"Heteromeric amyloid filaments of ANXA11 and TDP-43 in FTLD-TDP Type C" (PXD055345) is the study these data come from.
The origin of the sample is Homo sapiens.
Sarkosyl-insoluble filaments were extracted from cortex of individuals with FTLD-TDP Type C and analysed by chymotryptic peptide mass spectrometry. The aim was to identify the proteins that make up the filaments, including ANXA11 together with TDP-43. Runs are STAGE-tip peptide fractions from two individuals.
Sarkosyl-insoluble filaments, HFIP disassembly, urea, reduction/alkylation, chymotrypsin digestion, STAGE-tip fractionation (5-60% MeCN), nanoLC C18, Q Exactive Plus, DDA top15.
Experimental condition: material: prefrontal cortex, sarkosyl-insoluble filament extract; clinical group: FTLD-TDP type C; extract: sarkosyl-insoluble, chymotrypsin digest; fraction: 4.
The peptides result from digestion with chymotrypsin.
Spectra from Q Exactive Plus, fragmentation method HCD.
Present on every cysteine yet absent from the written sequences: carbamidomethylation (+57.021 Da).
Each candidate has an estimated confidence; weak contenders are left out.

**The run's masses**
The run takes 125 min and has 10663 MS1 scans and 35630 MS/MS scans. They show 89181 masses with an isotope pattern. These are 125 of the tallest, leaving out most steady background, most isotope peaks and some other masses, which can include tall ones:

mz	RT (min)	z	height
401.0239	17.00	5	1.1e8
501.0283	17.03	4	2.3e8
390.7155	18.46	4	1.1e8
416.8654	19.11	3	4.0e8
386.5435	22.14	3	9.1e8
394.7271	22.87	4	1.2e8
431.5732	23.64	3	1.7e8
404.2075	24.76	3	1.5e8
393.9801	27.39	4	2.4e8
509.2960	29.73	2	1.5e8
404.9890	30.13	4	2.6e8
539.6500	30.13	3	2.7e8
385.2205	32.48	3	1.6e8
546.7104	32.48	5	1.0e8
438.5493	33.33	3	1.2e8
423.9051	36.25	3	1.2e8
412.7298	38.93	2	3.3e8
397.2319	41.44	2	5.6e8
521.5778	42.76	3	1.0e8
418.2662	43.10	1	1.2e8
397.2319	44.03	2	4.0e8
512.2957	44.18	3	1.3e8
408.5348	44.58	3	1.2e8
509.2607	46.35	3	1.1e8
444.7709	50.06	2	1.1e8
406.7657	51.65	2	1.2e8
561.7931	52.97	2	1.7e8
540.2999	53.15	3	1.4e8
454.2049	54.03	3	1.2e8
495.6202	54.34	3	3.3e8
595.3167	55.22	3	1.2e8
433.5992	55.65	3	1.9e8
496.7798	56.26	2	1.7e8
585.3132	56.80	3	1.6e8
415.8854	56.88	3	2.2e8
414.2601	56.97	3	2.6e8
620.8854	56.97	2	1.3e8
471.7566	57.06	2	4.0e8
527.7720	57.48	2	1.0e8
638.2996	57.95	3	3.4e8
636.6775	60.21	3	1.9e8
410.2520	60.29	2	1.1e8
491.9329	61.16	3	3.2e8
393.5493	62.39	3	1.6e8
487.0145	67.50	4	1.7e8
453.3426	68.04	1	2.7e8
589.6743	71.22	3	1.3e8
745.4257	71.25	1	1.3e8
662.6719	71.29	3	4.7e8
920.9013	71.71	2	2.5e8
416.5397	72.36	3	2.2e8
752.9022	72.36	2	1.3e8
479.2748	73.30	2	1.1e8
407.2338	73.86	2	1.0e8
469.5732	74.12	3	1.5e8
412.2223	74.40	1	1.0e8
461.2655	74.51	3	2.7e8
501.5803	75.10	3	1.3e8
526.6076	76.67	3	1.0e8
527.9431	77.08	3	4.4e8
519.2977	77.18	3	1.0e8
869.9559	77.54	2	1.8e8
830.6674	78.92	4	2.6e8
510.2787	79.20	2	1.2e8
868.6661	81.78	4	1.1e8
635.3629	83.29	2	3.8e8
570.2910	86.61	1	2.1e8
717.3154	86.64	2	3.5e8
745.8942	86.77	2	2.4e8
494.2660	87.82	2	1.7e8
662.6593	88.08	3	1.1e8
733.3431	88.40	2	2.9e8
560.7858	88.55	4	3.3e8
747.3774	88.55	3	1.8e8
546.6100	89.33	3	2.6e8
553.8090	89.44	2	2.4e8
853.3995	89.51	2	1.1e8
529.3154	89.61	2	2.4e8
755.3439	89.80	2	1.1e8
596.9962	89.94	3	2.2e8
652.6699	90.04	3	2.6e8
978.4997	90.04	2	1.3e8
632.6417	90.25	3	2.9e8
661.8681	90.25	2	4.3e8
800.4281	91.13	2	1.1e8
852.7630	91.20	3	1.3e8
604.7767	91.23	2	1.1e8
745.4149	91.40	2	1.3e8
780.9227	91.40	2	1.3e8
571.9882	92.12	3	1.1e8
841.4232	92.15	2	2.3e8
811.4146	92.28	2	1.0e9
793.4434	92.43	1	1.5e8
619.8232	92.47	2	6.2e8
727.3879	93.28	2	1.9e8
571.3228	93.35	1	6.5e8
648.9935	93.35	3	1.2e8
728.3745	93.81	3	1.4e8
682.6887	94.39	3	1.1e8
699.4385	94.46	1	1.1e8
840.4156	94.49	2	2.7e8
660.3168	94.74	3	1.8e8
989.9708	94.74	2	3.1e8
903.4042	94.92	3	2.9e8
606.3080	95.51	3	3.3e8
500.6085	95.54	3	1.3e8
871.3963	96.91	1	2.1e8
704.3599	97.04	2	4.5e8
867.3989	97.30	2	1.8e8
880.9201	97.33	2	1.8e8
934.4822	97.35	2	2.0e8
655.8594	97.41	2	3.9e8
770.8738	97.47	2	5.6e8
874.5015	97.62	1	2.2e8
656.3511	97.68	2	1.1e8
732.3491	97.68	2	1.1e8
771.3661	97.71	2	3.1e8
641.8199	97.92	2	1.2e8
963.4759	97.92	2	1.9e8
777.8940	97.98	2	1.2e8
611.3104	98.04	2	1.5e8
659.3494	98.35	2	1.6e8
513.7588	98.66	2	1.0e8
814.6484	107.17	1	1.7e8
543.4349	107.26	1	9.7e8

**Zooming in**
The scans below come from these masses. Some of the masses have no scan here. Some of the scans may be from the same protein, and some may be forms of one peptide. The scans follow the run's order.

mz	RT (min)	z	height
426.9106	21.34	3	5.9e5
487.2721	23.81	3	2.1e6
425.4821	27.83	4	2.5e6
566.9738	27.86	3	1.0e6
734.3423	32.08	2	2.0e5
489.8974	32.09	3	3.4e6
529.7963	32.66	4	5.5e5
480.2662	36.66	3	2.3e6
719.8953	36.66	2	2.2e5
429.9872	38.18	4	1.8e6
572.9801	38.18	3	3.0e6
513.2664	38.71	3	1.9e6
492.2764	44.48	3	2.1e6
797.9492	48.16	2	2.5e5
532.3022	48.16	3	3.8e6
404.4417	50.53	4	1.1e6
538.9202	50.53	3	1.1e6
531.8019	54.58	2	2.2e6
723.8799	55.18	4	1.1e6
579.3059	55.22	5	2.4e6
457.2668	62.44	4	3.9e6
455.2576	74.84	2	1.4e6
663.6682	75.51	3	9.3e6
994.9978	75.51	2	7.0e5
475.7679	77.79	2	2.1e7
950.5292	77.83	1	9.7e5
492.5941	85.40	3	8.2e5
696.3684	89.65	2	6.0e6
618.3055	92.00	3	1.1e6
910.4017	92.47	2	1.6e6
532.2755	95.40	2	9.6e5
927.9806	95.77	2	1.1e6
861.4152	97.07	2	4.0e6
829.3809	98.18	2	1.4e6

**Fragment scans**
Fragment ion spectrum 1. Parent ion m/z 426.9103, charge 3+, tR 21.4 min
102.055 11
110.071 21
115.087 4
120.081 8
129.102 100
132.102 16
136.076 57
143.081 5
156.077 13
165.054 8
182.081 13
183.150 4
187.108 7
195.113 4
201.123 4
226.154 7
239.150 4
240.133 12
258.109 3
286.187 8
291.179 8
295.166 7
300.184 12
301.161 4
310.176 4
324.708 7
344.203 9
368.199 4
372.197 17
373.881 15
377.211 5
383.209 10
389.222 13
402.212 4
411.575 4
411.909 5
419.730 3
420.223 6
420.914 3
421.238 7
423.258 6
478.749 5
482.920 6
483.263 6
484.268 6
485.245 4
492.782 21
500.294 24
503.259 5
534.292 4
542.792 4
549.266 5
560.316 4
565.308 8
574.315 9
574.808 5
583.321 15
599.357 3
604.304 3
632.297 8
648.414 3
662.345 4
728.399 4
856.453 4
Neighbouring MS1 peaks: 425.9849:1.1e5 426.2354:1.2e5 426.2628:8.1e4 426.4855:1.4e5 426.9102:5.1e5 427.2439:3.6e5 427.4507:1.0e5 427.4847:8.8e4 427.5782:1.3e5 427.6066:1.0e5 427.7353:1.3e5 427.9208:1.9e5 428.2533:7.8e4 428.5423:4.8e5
Identified fragments:
102.055  imm(E)
132.102  y1
136.076  imm(Y)
291.179  b6-H2O++
295.166  y2
300.184  b6++
301.161  b3
344.203  a4
372.197  b4
419.730  b8-H2O++
420.223  b8-NH3++
421.238  p-NH3+++
423.258  y3
483.263  b5-NH3
484.268  b9-NH3++
492.782  b9++
500.294  b5
534.292  y4-NH3
549.266  EQKY internal
565.308  b10-H2O++
574.315  b10++
599.357  b6
662.345  y5-H2O
728.399  b7
856.453  b8
Best match: RSGAKVEQKYL
How sure: 99%

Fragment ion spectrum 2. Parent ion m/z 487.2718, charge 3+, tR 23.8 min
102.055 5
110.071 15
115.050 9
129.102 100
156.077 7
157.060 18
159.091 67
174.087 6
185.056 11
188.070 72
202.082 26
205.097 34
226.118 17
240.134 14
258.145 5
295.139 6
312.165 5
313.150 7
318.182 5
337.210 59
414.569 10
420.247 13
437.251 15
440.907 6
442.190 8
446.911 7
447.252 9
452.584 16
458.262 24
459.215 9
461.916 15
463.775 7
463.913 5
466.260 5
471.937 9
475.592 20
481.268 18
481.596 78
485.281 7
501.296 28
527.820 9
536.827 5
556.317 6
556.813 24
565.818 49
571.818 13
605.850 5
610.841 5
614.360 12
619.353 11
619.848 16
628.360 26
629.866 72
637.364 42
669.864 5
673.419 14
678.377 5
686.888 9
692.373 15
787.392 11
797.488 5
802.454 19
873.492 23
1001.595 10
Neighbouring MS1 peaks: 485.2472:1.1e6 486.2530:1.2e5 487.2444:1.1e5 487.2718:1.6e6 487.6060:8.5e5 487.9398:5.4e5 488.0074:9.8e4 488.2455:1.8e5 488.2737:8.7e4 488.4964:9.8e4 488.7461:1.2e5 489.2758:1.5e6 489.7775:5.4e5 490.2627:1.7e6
Identified fragments:
102.055  imm(E)
159.091  imm(W)
174.087  a2
185.056  b2-NH3
202.082  b2
205.097  y1
240.134  KE-H2O internal
258.145  KE internal
312.165  b3-H2O
313.150  b3-NH3
318.182  y2
337.210  y5++
420.247  y10+++
437.251  y7++
442.190  b4-NH3
458.262  y11+++
459.215  b4
481.268  p-H2O+++
481.596  p-NH3+++
485.281  EARK internal
501.296  y8++
556.813  y9-H2O++
565.818  y9++
571.818  b10++
619.353  b11-H2O++
619.848  b11-NH3++
628.360  b11++
629.866  y10++
673.419  y5
678.377  y11-NH3++
686.888  y11++
787.392  b7
802.454  y6
873.492  y7
1001.595  y8
Best match: SNKEKAEARKLW
How sure: 99%

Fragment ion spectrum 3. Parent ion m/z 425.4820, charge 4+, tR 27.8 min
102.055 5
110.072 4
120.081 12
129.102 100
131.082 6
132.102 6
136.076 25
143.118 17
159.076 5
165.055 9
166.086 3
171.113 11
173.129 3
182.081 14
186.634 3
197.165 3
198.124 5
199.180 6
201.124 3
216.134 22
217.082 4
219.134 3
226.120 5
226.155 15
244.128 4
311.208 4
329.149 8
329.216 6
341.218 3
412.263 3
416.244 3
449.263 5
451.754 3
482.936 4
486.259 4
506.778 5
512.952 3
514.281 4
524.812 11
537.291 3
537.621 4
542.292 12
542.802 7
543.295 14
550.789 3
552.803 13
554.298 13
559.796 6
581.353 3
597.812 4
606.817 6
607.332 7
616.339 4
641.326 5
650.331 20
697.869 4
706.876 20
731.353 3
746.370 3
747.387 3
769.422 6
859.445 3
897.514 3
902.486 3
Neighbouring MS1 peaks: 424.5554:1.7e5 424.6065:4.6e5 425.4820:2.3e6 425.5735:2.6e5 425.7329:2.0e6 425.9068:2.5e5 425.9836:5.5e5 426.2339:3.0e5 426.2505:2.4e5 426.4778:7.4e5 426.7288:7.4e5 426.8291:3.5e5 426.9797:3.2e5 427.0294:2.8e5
Identified fragments:
102.055  imm(E)
120.081  imm(F)
131.082  a2
136.076  imm(Y)
159.076  b2
182.081  y1
311.208  SKI-H2O internal
329.149  y2
329.216  SKI internal
449.263  y7++
506.778  y8++
514.281  y13+++
542.292  y9++
543.295  y14+++
554.298  y4
597.812  y10-H2O++
606.817  y10++
641.326  y11-H2O++
650.331  y11++
697.869  y12-H2O++
706.876  y12++
769.422  y6
897.514  y7
Best match: ASKISEADKSKPKFY
How sure: 99%

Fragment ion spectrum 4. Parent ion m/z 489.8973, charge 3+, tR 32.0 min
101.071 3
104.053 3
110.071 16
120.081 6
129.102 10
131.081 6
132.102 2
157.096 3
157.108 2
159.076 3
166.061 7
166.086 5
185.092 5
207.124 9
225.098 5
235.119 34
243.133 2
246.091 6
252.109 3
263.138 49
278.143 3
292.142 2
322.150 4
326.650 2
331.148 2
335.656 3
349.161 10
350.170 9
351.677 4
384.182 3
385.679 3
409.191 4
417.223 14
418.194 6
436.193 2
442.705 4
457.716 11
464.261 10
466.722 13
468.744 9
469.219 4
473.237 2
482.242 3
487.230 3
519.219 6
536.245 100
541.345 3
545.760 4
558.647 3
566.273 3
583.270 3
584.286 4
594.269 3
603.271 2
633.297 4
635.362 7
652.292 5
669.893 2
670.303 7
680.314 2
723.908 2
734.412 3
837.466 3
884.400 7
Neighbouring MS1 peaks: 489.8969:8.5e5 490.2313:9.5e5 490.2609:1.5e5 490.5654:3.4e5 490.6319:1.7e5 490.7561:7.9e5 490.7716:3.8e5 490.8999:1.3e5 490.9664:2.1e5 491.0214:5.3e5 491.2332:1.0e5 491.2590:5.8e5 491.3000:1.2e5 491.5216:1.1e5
Identified fragments:
110.071  imm(H)
120.081  imm(F)
157.096  SP-CO internal
166.086  y1
185.092  SP internal
207.124  PH-CO internal
225.098  HS internal
235.119  PH internal
252.109  HN internal
263.138  y2
322.150  PHS internal
349.161  PHN internal
350.170  y3
385.679  b6++
409.191  y7-H2O++
418.194  y7++
436.193  NPHS internal
442.705  b7++
457.716  y8-H2O++
466.722  y8++
469.219  y4-H2O
487.230  y4
519.219  b4-NH3
536.245  b4
566.273  y5-H2O
583.270  PHNPH internal
584.286  y5
594.269  b10-H2O++
603.271  b10++
633.297  b5
670.303  PHNPHS internal
680.314  y6-H2O
884.400  b7
Best match: RYTDPHNPHSPF
How sure: 99%

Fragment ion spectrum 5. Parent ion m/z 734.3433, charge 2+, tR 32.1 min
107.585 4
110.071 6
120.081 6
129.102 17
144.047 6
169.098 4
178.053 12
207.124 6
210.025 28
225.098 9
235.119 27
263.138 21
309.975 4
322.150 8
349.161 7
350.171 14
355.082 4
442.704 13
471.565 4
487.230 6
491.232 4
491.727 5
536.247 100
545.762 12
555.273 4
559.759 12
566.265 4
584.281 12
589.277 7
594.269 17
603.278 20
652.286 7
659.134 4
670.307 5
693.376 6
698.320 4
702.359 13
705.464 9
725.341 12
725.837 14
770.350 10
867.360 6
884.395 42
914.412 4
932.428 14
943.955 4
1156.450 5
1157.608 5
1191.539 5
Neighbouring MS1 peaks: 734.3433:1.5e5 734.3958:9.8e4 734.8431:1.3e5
Same neutral mass as scan 4, at another charge and at about the same time. Recurring here: that scan's b4, b7, b7++, b10++, y2, y3, y4 and y5.
Identified fragments:
110.071  imm(H)
120.081  imm(F)
207.124  PH-CO internal
225.098  HS internal
235.119  PH internal
263.138  y2
322.150  PHS internal
349.161  PHN internal
350.171  y3
442.704  b7++
487.230  y4
491.232  b8++
536.247  b4
559.759  b9++
566.265  y5-H2O
584.281  y5
594.269  b10-H2O++
603.278  b10++
670.307  PHNPHS internal
698.320  y6
725.341  p-H2O++
725.837  p-H2O++ 13C
770.350  b6
884.395  b7
932.428  y8
Best match: RYTDPHNPHSPF
How sure: 99%

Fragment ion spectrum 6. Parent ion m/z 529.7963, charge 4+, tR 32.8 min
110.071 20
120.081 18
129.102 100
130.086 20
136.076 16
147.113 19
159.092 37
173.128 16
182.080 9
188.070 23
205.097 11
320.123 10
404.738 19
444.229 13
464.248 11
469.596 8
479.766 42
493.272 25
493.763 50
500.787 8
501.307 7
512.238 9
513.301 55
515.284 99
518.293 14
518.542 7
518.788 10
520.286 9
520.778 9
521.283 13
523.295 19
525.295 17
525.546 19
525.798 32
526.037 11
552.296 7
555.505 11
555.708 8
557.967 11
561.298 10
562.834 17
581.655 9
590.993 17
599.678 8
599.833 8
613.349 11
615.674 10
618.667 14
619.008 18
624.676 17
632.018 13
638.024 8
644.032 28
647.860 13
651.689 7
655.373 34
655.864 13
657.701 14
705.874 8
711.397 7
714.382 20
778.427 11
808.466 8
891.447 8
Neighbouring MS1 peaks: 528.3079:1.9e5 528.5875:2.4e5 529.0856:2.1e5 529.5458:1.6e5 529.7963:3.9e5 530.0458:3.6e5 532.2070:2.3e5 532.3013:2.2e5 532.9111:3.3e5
Identified fragments:
159.092  imm(W)
205.097  y1
320.123  y2
513.301  b10++
525.295  p-H2O++++
525.546  p-NH3++++
525.798  p-NH3++++ 13C
561.298  y4
562.834  b11++
599.678  b17+++
613.349  b12++
638.024  b18+++
647.860  b13-H2O++
705.874  b14-NH3++
714.382  b14++
778.427  b15++
891.447  y7
Best match: KARGKRVGGDVTSDKLKDW
How sure: 90%

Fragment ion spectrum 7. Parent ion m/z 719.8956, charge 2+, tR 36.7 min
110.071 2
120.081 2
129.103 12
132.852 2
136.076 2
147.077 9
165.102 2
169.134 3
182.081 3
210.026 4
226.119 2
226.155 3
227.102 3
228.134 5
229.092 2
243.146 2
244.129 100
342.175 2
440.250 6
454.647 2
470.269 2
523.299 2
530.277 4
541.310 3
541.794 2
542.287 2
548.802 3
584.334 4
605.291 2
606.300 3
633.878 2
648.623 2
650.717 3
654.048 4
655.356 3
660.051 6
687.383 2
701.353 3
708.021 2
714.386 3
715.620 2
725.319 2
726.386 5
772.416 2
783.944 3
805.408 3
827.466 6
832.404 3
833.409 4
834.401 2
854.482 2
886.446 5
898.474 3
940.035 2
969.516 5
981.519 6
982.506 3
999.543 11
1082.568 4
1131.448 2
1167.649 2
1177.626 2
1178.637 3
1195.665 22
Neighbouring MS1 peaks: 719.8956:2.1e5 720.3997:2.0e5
Identified fragments:
147.077  y1
226.119  y2-H2O
227.102  y2-NH3
228.134  b2
229.092  NN internal
243.146  NK internal
244.129  y2
342.175  b3
440.250  y4
470.269  b4
523.299  b5-H2O
541.310  b5
548.802  b10++
886.446  b8
898.474  y8
969.516  y9
981.519  b9-H2O
982.506  b9-NH3
999.543  b9
1178.637  b11-NH3
1195.665  b11
Best match: INNKACGKIPVPQ
How sure: 99%

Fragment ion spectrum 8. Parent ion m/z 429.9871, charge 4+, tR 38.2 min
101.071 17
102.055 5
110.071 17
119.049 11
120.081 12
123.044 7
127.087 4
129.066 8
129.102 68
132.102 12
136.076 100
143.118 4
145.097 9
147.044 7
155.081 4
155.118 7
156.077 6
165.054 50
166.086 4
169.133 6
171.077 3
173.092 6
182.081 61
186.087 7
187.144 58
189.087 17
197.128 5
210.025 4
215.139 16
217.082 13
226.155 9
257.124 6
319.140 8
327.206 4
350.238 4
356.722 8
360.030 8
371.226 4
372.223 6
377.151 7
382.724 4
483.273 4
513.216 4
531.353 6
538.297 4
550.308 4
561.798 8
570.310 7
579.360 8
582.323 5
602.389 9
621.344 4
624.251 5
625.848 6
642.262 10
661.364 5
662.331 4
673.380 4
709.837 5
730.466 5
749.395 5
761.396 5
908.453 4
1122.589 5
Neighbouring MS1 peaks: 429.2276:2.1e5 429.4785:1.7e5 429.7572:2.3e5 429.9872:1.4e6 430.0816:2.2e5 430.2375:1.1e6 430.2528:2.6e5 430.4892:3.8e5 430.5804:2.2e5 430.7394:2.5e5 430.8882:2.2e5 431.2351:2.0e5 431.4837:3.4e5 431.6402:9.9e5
Identified fragments:
101.071  imm(Q)
102.055  imm(E)
110.071  imm(H)
136.076  imm(Y)
182.081  y1
187.144  a2
197.128  b2-H2O
215.139  b2
257.124  GQA internal
371.226  EKL internal
382.724  b7++
561.798  b11++
579.360  b5
625.848  b12++
673.380  b13-H2O++
1122.589  b11
Best match: TLKVHGQATGEKLTAY
How sure: 90%

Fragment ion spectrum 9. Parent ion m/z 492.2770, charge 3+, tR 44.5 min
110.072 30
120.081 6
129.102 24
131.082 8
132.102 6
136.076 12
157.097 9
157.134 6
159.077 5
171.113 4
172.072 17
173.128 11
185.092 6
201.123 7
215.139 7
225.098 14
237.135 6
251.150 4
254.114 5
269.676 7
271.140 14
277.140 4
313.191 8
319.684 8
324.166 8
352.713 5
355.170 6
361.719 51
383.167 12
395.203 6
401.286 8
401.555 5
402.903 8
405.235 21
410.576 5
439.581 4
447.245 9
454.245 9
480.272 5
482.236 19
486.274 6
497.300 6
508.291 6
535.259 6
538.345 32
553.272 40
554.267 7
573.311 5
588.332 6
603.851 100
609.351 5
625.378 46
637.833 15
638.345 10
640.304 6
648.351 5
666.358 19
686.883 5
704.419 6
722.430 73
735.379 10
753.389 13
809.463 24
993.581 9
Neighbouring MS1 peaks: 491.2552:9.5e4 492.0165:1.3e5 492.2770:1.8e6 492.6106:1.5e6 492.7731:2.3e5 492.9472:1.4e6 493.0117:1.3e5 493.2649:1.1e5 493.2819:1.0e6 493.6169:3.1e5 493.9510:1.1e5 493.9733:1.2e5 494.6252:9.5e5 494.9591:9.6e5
Identified fragments:
110.072  imm(H)
131.082  a2
132.102  y1
157.097  SP-CO internal
159.077  b2
171.113  VA internal
173.128  IS-CO internal
185.092  SP internal
201.123  IS internal
225.098  SH internal
237.135  HV internal
269.676  y4++
277.140  b6++
313.191  y5++
324.166  SHV internal
352.713  y6-H2O++
355.170  a4
361.719  y6++
383.167  b4
395.203  SHVA internal
401.286  y3
405.235  y7++
410.576  y11+++
482.236  b5
486.274  p-H2O+++
497.300  y9++
535.259  b6-H2O
538.345  y4
553.272  b6
625.378  y5
648.351  b7-H2O
666.358  b7
704.419  y6-H2O
722.430  y6
735.379  b8-H2O
753.389  b8
809.463  y7
993.581  y9
Best match: GTSHVAISPSHRLL
How sure: 99%

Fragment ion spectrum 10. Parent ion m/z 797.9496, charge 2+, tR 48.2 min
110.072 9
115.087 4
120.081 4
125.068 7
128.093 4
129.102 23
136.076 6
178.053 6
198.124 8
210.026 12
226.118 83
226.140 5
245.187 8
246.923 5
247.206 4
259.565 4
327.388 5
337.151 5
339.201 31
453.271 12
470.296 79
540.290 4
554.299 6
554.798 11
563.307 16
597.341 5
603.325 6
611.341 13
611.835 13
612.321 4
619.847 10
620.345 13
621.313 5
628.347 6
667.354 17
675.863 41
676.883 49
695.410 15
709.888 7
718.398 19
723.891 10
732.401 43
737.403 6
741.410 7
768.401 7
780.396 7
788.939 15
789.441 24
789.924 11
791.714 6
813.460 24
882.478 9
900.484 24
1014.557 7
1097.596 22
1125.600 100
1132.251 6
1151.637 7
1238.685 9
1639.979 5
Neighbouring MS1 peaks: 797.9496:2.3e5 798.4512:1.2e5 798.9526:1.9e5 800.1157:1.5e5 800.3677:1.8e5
Identified fragments:
198.124  PQ-CO internal
226.118  PQ internal
245.187  y2
339.201  PQL internal
453.271  y4-NH3
470.296  y4
554.299  b11-H2O++
554.798  b11-NH3++
563.307  b11++
603.325  b12-NH3++
611.835  b12++
628.347  b6
667.354  b7-H2O
675.863  b13++
676.883  y13++
695.410  y6
723.891  b14-NH3++
732.401  b14++
741.410  y14++
788.939  p-H2O++
789.441  p-NH3++
813.460  b8
882.478  b9-H2O
900.484  b9
1125.600  b11
Best match: IEARASGKSPQPQLL
How sure: 99%

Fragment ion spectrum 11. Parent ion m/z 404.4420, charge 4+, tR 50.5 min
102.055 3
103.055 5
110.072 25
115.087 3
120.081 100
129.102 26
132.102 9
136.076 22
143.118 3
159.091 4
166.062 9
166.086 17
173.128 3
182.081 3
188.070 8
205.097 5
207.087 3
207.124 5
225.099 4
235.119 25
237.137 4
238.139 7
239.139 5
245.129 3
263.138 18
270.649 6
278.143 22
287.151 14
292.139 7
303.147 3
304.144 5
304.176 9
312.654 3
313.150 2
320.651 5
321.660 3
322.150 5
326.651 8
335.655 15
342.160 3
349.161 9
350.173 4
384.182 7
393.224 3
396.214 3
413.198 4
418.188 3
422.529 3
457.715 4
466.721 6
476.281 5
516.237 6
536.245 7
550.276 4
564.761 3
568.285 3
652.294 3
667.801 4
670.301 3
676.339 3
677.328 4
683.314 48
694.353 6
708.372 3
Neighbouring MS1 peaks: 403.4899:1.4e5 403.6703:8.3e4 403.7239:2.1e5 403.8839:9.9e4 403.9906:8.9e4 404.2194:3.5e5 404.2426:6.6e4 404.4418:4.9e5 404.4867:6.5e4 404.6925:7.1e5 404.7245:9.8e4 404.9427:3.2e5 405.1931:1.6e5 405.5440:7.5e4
Against scan 5, the neutral mass is about 147.07 Da heavier. Recurring here: scan 5's y2 and y3. Moved by the same mass, divided by the ion's charge: scan 5's b4 to 683.314 (b5 here), b7++ to 516.237 (b8++ here), b8++ to 564.761 (b9++ here).
Identified fragments:
110.072  imm(H)
120.081  imm(F)
136.076  imm(Y)
166.086  y1
207.087  HS-H2O internal
207.124  PH-CO internal
225.099  HS internal
235.119  PH internal
245.129  y2-H2O
263.138  y2
287.151  b2-NH3
304.176  b2
322.150  PHS internal
342.160  b5++
349.161  PHN internal
350.173  y3
422.529  b10+++
457.715  y8-H2O++
466.721  y8++
516.237  b8++
536.245  RYTD internal
550.276  b4-H2O
564.761  b9++
568.285  b4
667.801  b11-H2O++
670.301  PHNPHS internal
683.314  b5
Best match: FRYTDPHNPHSPF
How sure: 99%

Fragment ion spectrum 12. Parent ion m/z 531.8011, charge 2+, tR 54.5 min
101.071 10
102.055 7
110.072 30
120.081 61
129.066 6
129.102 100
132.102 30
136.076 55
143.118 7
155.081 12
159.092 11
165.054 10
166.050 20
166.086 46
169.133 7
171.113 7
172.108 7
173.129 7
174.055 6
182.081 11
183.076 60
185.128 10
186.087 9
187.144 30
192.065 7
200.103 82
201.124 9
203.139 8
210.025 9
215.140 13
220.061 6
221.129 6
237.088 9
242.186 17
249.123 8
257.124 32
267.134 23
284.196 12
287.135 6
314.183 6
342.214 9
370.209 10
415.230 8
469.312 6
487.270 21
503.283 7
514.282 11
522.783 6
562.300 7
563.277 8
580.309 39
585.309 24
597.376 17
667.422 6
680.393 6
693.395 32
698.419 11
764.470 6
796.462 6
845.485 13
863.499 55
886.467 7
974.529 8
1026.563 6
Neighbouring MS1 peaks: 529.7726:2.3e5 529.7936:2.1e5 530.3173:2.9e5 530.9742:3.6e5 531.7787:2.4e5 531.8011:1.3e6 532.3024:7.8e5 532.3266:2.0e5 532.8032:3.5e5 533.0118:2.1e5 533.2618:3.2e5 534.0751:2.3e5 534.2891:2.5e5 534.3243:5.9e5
Identified fragments:
101.071  imm(Q)
120.081  imm(F)
143.118  GL-CO internal
166.086  y1
171.113  GL internal
172.108  a2
183.076  b2-NH3
186.087  QG internal
200.103  b2
242.186  IK internal
249.123  y2-H2O
257.124  b3
267.134  y2
284.196  GLI internal
287.135  GQT internal
314.183  KGQ internal
342.214  a4
370.209  b4
415.230  KGQT internal
562.300  y5-H2O
563.277  y5-NH3
580.309  y5
693.395  y6
796.462  b8
845.485  y8-H2O
863.499  y8
974.529  y9-NH3
Best match: AQGLIKGQTF
How sure: 99%

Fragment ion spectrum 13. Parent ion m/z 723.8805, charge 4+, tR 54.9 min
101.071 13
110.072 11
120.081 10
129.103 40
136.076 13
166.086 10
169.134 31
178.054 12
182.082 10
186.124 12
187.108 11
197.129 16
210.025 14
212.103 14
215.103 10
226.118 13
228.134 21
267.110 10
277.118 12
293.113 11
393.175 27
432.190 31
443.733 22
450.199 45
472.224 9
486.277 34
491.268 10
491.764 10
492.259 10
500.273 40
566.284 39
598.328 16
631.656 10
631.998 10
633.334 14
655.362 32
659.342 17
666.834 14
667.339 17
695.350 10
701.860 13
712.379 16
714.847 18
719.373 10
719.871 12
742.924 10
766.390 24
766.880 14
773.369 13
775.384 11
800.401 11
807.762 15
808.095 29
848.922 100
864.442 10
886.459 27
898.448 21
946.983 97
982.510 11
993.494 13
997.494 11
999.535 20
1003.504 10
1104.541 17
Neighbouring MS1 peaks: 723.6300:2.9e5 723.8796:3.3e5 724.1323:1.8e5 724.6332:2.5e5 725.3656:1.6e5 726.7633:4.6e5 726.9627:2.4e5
Identified fragments:
101.071  imm(Q)
110.072  imm(H)
120.081  imm(F)
166.086  y1
169.134  PV-CO internal
186.124  GK internal
197.129  PV internal
226.118  PQ internal
228.134  b2
267.110  HE internal
277.118  y2-H2O
432.190  y3
443.733  b8++
491.268  b9-H2O++
491.764  b9-NH3++
500.273  b9++
566.284  y14+++
598.328  b11++
631.656  y16+++
659.342  y5
719.373  p-NH3++++
800.401  y13++
808.095  y21+++
848.922  y14++
886.459  b8
898.448  y15++
946.983  y16++
982.510  b9-NH3
999.535  b9
Best match: INNKACGKIPVPQQVARDQDKVHEF selected as M+1
How sure: 90%

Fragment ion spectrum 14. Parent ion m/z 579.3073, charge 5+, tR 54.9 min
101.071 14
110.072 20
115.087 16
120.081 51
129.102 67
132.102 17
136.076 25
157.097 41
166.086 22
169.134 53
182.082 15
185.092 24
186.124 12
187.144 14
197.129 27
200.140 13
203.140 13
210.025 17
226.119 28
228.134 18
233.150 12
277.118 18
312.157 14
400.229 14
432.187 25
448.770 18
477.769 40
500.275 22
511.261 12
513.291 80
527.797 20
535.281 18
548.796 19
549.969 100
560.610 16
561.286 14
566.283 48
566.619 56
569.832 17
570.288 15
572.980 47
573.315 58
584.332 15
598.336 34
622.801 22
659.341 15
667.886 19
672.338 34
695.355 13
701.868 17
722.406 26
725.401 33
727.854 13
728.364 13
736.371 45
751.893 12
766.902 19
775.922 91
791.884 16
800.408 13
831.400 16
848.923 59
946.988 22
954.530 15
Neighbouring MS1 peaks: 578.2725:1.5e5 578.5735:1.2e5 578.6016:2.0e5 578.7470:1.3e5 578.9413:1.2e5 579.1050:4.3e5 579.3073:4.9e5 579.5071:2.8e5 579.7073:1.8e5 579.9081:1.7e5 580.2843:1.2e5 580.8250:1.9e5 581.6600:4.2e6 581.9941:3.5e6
Identified fragments:
101.071  imm(Q)
110.072  imm(H)
120.081  imm(F)
166.086  y1
200.140  a2
228.134  b2
277.118  y2-H2O
432.187  y3
500.275  b9++
548.796  b10++
549.969  b15+++
566.283  y14+++
566.619  y14+++ 13C
598.336  b11++
622.801  y10++
659.341  y5
672.338  y11++
727.854  y12-NH3++
736.371  y12++
791.884  y13-NH3++
800.408  y13++
848.923  y14++
946.988  y16++
Best match: INNKACGKIPVPQQVARDQDKVHEF selected as M+1
How sure: 90%

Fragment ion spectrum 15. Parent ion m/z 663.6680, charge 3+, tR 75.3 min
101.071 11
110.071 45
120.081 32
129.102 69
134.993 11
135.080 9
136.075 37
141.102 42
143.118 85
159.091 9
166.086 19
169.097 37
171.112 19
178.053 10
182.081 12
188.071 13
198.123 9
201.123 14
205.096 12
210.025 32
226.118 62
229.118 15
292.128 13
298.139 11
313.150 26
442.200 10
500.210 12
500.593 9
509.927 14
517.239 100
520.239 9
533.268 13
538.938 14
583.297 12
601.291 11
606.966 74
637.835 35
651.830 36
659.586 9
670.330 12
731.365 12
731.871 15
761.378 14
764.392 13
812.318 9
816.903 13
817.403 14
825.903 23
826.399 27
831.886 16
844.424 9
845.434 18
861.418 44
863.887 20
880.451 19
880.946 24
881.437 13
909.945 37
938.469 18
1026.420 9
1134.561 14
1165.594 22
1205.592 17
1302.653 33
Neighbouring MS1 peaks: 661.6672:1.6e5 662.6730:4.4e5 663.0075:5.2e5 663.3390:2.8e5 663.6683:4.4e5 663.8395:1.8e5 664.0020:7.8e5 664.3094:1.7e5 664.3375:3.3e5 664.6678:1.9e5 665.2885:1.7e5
Identified fragments:
101.071  imm(Q)
110.071  imm(H)
143.118  a2
159.091  imm(W)
171.112  b2
205.096  y1
292.128  y2
298.139  PAE internal
313.150  PQS internal
500.210  y4-NH3
517.239  y4
606.966  y16+++
761.378  y13++
825.903  y14++
826.399  y14++ 13C
861.418  y15++
909.945  y16++
1205.592  b12-NH3
Best match: GLPAENAAVERNLHPQSW
How sure: 90%

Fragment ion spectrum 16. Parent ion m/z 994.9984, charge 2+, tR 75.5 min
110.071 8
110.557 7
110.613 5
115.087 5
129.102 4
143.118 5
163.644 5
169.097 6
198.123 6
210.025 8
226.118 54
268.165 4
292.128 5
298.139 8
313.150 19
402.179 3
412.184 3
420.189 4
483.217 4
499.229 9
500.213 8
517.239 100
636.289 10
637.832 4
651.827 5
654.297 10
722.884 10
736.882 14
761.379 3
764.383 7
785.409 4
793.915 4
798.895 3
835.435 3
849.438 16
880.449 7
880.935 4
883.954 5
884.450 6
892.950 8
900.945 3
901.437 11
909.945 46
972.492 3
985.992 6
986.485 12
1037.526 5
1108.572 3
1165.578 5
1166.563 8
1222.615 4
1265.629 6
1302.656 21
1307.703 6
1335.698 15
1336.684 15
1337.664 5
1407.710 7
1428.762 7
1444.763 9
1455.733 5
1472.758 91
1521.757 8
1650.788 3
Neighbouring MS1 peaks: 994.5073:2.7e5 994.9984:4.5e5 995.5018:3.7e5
Same neutral mass as scan 15, at another charge and at about the same time. Shared peaks include scan 15's y2, y4, y13++ and y16++.
Identified fragments:
110.071  imm(H)
143.118  a2
169.097  PA internal
198.123  PQ-CO internal
226.118  PQ internal
268.165  b3
292.128  y2
298.139  PAE internal
313.150  PQS internal
402.179  y3-H2O
412.184  PAEN internal
420.189  y3
483.217  PAENA internal
499.229  y4-H2O
500.213  y4-NH3
517.239  y4
654.297  y5
736.882  b14++
761.379  y13++
785.409  b15++
849.438  b16++
883.954  b17-H2O++
884.450  b17-H2O++ 13C
892.950  b17++
900.945  y16-H2O++
901.437  y16-NH3++
909.945  y16++
985.992  p-H2O++
986.485  p-NH3++
1037.526  y8
1108.572  b11
1166.563  y9
1222.615  b12
1265.629  y10
1307.703  a13
1335.698  b13
1336.684  y11
1407.710  y12
1444.763  a14
1455.733  b14-NH3
1472.758  b14
1521.757  y13
1650.788  y14
Best match: GLPAENAAVERNLHPQSW
How sure: 99%

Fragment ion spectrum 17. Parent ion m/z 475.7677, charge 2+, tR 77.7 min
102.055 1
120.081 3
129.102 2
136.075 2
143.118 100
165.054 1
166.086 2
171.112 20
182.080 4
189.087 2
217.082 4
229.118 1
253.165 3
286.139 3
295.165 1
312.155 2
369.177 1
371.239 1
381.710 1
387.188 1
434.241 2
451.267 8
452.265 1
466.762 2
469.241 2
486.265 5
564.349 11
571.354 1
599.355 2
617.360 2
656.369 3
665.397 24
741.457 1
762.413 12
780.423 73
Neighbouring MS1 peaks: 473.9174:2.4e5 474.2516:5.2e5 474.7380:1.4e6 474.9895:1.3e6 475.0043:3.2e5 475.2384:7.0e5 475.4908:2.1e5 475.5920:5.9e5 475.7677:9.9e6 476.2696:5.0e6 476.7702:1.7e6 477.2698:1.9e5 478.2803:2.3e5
Identified fragments:
136.075  imm(Y)
143.118  a2
171.112  b2
182.080  y1
189.087  DT-CO internal
217.082  DT internal
229.118  ID internal
286.139  b3
295.165  y2
369.177  b4-H2O
371.239  TIR internal
381.710  y6-H2O++
387.188  b4
434.241  y3-NH3
451.267  y3
466.762  p-H2O++
486.265  DTIR internal
564.349  y4
656.369  b6
665.397  y5
762.413  y6-H2O
780.423  y6
Best match: GIDTIRLY
How sure: 99%

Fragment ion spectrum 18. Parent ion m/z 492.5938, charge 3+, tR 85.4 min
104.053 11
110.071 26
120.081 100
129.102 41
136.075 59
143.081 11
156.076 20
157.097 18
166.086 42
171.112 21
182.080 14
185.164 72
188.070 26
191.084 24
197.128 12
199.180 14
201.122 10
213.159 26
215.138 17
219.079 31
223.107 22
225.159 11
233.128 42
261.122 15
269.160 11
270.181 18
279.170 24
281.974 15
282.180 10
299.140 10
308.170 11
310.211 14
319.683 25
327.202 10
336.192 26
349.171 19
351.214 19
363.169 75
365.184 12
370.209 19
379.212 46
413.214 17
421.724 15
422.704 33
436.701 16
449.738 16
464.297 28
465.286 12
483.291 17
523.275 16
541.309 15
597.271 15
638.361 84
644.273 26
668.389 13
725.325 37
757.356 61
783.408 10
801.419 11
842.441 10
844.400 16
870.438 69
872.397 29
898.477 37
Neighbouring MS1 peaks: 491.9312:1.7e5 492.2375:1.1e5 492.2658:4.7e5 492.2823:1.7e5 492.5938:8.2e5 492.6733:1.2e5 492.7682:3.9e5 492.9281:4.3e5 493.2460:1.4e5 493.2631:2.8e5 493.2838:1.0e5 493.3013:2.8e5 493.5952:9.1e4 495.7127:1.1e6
Identified fragments:
104.053  imm(M)
110.071  imm(H)
120.081  imm(F)
136.075  imm(Y)
156.076  y1
185.164  a2
213.159  b2
269.160  y2
282.180  b3-H2O
319.683  y6++
370.209  PSGK internal
449.738  y8++
483.291  PSGKL internal
523.275  y9++
541.309  y5
638.361  y6
783.408  y7-H2O
801.419  y7
898.477  y8
Best match: VLSMFPYPSGKLH
How sure: 99%

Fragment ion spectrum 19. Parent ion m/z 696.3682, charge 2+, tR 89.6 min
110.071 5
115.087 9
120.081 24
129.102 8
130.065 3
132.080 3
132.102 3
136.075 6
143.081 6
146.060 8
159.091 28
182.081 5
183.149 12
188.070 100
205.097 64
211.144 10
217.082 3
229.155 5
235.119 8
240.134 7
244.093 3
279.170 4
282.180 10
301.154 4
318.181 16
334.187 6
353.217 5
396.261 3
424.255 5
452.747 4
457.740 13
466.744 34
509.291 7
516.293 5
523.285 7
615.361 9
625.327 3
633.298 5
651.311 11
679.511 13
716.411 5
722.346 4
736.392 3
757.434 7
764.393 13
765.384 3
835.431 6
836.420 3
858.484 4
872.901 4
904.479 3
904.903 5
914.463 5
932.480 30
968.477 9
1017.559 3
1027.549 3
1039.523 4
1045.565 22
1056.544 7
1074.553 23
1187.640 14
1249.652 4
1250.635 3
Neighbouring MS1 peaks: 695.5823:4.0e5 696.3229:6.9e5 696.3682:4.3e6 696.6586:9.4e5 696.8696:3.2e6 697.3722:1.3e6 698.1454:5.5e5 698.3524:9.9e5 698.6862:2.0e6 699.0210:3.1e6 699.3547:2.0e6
Identified fragments:
110.071  imm(H)
115.087  a2
143.081  b2
159.091  imm(W)
205.097  y1
240.134  b3
282.180  APL internal
318.181  y2
334.187  PHV internal
353.217  b4
396.261  a5
424.255  b5
516.293  PLAPH internal
615.361  PLAPHV internal
625.327  y11++
651.311  PHVTSE internal
757.434  b8
858.484  b9
968.477  y8
1039.523  y9
1056.544  b11-H2O
1074.553  b11
1187.640  b12
1249.652  y11
Best match: AAPLAPHVTSEIW
How sure: 99%

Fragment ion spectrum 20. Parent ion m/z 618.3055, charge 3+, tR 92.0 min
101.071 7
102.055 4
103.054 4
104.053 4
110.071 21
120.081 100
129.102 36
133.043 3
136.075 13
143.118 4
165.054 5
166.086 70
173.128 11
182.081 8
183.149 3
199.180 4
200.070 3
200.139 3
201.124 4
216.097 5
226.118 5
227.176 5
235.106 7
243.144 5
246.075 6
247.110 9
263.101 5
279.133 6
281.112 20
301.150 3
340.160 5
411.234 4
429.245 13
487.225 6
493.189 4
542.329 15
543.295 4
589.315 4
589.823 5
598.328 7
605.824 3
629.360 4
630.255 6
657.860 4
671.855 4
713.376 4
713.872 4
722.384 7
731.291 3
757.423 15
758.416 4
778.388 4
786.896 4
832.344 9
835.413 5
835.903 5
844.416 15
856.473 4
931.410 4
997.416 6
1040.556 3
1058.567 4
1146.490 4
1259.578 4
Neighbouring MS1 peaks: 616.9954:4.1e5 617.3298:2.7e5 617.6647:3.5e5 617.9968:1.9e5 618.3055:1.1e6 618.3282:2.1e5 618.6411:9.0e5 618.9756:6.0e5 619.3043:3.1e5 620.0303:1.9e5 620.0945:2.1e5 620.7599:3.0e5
Identified fragments:
101.071  imm(Q)
102.055  imm(E)
110.071  imm(H)
120.081  imm(F)
166.086  y1
173.128  IS-CO internal
201.124  IS internal
216.097  SQ internal
226.118  b2-NH3
243.144  b2
263.101  y2-H2O
281.112  y2
301.150  NSV internal
340.160  TTH internal
411.234  b4-H2O
429.245  b4
487.225  TTHF internal
493.189  y4-H2O
542.329  b5
589.315  b11-H2O++
589.823  b11-NH3++
598.328  b11++
629.360  b6
671.855  b12++
713.376  b13-H2O++
713.872  b13-NH3++
722.384  b13++
757.423  b7
778.388  b14-NH3++
786.896  b14++
835.413  b15-H2O++
835.903  b15-NH3++
844.416  b15++
856.473  b8
997.416  y8
1040.556  b10-H2O
1058.567  b10
Best match: KNSVISQVTTHFTEDF
How sure: 99%

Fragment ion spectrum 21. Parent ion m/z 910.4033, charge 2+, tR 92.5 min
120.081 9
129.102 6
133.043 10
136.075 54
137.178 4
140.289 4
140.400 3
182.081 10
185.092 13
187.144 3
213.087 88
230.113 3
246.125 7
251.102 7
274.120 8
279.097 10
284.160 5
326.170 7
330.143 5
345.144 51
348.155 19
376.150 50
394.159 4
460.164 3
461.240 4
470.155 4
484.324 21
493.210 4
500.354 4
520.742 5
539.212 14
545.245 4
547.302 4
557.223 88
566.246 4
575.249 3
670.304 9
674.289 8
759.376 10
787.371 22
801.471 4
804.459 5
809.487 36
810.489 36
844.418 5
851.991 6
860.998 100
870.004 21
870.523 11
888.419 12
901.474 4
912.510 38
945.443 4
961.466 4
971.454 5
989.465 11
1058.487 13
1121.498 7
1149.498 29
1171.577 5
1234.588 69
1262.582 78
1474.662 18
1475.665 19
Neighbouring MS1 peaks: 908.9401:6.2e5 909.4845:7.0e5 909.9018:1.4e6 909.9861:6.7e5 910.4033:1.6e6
Identified fragments:
133.043  imm(C(cam))
136.075  imm(Y)
182.081  y1
246.125  a2
274.120  b2
326.170  LPD internal
345.144  y2
376.150  PDY internal
539.212  y4-H2O
545.245  b4
557.223  y4
566.246  b9-H2O++
575.249  b9++
670.304  y5
674.289  b5
759.376  a6
787.371  b6
888.419  b7
961.466  a8
971.454  b8-H2O
989.465  b8
1121.498  a9
1149.498  b9
1234.588  a10
1262.582  b10
1474.662  b12
1475.665  b12 13C
Best match: SWDREITTCLPDYY selected as M+1
How sure: 99%

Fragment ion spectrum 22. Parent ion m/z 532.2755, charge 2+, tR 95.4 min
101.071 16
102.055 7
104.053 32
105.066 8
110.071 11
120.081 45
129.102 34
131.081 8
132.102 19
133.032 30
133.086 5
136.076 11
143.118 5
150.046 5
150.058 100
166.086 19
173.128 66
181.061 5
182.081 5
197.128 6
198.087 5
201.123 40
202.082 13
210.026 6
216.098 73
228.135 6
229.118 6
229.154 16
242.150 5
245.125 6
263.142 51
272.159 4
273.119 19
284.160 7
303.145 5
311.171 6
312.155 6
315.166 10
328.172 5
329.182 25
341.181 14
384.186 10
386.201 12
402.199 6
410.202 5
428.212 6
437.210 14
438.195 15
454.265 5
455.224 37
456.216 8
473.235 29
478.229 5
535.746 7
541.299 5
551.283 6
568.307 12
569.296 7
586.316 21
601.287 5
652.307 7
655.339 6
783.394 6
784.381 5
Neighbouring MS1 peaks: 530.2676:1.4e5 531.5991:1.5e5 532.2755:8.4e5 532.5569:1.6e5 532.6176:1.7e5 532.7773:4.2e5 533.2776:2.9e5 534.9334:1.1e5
Identified fragments:
101.071  imm(Q)
104.053  imm(M)
150.058  y1
173.128  a2
198.087  SQ-H2O internal
201.123  b2
202.082  NS internal
216.098  SQ internal
228.135  LN internal
242.150  QL internal
263.142  y2
272.159  SAI internal
273.119  NSA internal
311.171  ISQ-H2O internal
315.166  b3
329.182  ISQ internal
384.186  b4-H2O
386.201  LNSA internal
402.199  b4
455.224  b5-H2O
473.235  b5
478.229  y4
568.307  b6-H2O
569.296  b6-NH3
586.316  b6
655.339  b7-H2O
783.394  b8-H2O
784.381  b8-NH3
Best match: SLNSAISQLM
How sure: 99%

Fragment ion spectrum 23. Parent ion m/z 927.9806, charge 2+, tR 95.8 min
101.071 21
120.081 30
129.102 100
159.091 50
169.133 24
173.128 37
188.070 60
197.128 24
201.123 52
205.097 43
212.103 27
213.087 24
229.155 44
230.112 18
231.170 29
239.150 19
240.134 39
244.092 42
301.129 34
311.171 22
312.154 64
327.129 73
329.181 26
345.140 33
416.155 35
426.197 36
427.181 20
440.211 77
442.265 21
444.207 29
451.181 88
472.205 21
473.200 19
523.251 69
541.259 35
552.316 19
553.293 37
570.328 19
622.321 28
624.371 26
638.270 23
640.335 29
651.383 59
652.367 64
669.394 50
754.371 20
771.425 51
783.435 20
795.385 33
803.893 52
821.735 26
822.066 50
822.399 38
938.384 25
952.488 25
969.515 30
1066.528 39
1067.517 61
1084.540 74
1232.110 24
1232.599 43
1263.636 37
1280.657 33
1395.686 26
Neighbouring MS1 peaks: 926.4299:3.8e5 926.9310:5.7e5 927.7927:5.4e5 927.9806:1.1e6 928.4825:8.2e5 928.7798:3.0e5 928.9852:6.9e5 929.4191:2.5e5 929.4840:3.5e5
Identified fragments:
101.071  a1
159.091  imm(W)
231.170  y2
239.150  b2-H2O
240.134  b2-NH3
311.171  KEA-H2O internal
312.154  DPV internal
327.129  DQT-H2O internal
329.181  KEA internal
345.140  DQT internal
416.155  NWD internal
427.181  DPVD internal
440.211  b4-NH3
442.265  y4-H2O
444.207  VDQT internal
541.259  PVDQT internal
552.316  b5-H2O
553.293  b5-NH3
570.328  b5
651.383  b6-H2O
652.367  b6-NH3
669.394  b6
771.425  y7
783.435  b7
803.893  b14-H2O++
952.488  b8-NH3
969.515  b8
1066.528  b9-H2O
1067.517  b9-NH3
1084.540  b9
1263.636  b11-NH3
1280.657  b11
1395.686  b12
Best match: QKEALVNWDPVDQTVL
How sure: 99%

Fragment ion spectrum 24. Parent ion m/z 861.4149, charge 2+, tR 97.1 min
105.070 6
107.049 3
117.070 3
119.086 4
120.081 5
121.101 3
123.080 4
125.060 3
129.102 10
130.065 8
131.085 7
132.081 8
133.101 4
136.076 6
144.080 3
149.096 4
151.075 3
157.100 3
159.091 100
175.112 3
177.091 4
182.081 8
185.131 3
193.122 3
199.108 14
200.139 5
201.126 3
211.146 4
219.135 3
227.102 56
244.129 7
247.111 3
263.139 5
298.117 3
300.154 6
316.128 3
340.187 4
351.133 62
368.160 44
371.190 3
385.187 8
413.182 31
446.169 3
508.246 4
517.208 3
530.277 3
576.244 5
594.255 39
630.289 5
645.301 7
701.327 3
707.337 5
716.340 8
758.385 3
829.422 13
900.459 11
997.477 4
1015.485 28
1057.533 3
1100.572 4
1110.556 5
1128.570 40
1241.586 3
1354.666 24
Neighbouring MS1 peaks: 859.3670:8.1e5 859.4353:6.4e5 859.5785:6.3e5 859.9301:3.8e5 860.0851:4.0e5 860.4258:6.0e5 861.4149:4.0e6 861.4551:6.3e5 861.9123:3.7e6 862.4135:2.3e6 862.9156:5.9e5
Identified fragments:
136.076  imm(Y)
159.091  imm(W)
182.081  y1
199.108  PE-CO internal
200.139  b2
211.146  LP internal
227.102  PE internal
298.117  EW-H2O internal
300.154  DAL internal
316.128  EW internal
340.187  LPE internal
368.160  y2
371.190  DALA internal
385.187  b4-NH3
413.182  PEW internal
446.169  AMQD internal
508.246  b10++
530.277  b5
576.244  y4-H2O
594.255  y4
645.301  b6
707.337  y5
716.340  b7
829.422  b8
900.459  b9
997.477  b10-H2O
1015.485  b10
1100.572  a11
1110.556  b11-H2O
1128.570  b11
1354.666  b13
Best match: AKAMQDALADLPEWY
How sure: 99%

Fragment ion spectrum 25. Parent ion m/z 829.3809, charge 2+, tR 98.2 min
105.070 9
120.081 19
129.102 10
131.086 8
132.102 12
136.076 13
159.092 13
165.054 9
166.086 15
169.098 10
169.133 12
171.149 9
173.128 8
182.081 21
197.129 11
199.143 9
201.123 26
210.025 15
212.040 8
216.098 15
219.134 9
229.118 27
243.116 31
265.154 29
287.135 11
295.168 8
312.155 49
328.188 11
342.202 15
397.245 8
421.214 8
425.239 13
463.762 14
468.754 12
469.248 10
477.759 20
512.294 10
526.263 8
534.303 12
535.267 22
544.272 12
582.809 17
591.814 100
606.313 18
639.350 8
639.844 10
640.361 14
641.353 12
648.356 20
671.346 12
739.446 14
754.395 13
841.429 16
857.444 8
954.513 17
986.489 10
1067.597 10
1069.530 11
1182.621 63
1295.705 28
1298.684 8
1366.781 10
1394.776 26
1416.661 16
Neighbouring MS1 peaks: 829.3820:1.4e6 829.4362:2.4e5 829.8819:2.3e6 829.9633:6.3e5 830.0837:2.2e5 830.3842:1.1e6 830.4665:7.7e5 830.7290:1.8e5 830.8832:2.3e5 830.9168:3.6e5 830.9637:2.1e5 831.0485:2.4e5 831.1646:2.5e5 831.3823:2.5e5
Identified fragments:
136.076  imm(Y)
159.092  imm(W)
182.081  y1
216.098  b2
287.135  b3
295.168  y2
606.313  y5
Best match: NTAVADYWMPVDLY
How sure: 90%

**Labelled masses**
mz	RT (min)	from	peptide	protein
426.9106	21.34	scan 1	RSGAKVEQKYL	LARS2
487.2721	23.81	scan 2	SNKEKAEARKLW	LARS2
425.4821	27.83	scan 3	ASKISEADKSKPKFY	LARS2
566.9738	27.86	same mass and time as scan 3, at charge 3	ASKISEADKSKPKFY	LARS2
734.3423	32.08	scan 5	RYTDPHNPHSPF	LARS2
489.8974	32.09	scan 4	RYTDPHNPHSPF	LARS2
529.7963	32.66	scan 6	KARGKRVGGDVTSDKLKDW	LARS2
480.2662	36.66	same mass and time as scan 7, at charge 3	INNKACGKIPVPQ	LARS2
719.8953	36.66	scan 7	INNKACGKIPVPQ	LARS2
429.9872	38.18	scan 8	TLKVHGQATGEKLTAY	LARS2
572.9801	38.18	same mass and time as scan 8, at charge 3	TLKVHGQATGEKLTAY	LARS2
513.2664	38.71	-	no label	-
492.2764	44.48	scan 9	GTSHVAISPSHRLL	LARS2
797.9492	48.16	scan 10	IEARASGKSPQPQLL	LARS2
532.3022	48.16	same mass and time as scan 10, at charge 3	IEARASGKSPQPQLL	LARS2
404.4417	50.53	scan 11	FRYTDPHNPHSPF	LARS2
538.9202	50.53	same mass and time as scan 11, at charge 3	FRYTDPHNPHSPF	LARS2
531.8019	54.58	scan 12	AQGLIKGQTF	LARS2
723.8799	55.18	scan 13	INNKACGKIPVPQQVARDQDKVHEF selected as M+1	LARS2
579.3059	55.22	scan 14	INNKACGKIPVPQQVARDQDKVHEF selected as M+1	LARS2
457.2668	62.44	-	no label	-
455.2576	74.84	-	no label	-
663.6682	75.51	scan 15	GLPAENAAVERNLHPQSW	LARS2
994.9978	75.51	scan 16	GLPAENAAVERNLHPQSW	LARS2
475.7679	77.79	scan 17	GIDTIRLY	LARS2
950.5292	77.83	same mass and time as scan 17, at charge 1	GIDTIRLY	LARS2
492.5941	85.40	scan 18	VLSMFPYPSGKLH	LARS2
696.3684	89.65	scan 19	AAPLAPHVTSEIW	LARS2
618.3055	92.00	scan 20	KNSVISQVTTHFTEDF	LARS2
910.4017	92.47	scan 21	SWDREITTCLPDYY selected as M+1	LARS2
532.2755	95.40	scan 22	SLNSAISQLM	LARS2
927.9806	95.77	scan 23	QKEALVNWDPVDQTVL	LARS2
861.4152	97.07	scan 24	AKAMQDALADLPEWY	LARS2
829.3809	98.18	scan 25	NTAVADYWMPVDLY	LARS2

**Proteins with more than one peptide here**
- Scans 1, 2, 3, 4, 5, 6, 7, 8, 9, 10, 11, 12, 13, 14, 15, 16, 17, 18, 19, 20, 21, 22, 23, 24 and 25: 22 peptides of Leucine--tRNA ligase, mitochondrial (LARS2, Q15031). These scans cover residues 71-98, 132-149, 169-182, 200-215, 228-238, 249-263, 284-299, 308-321, 429-447, 531-557, 595-604, 658-665, 703-729, 732-757, 788-800 and 845-869 of its 903 residues.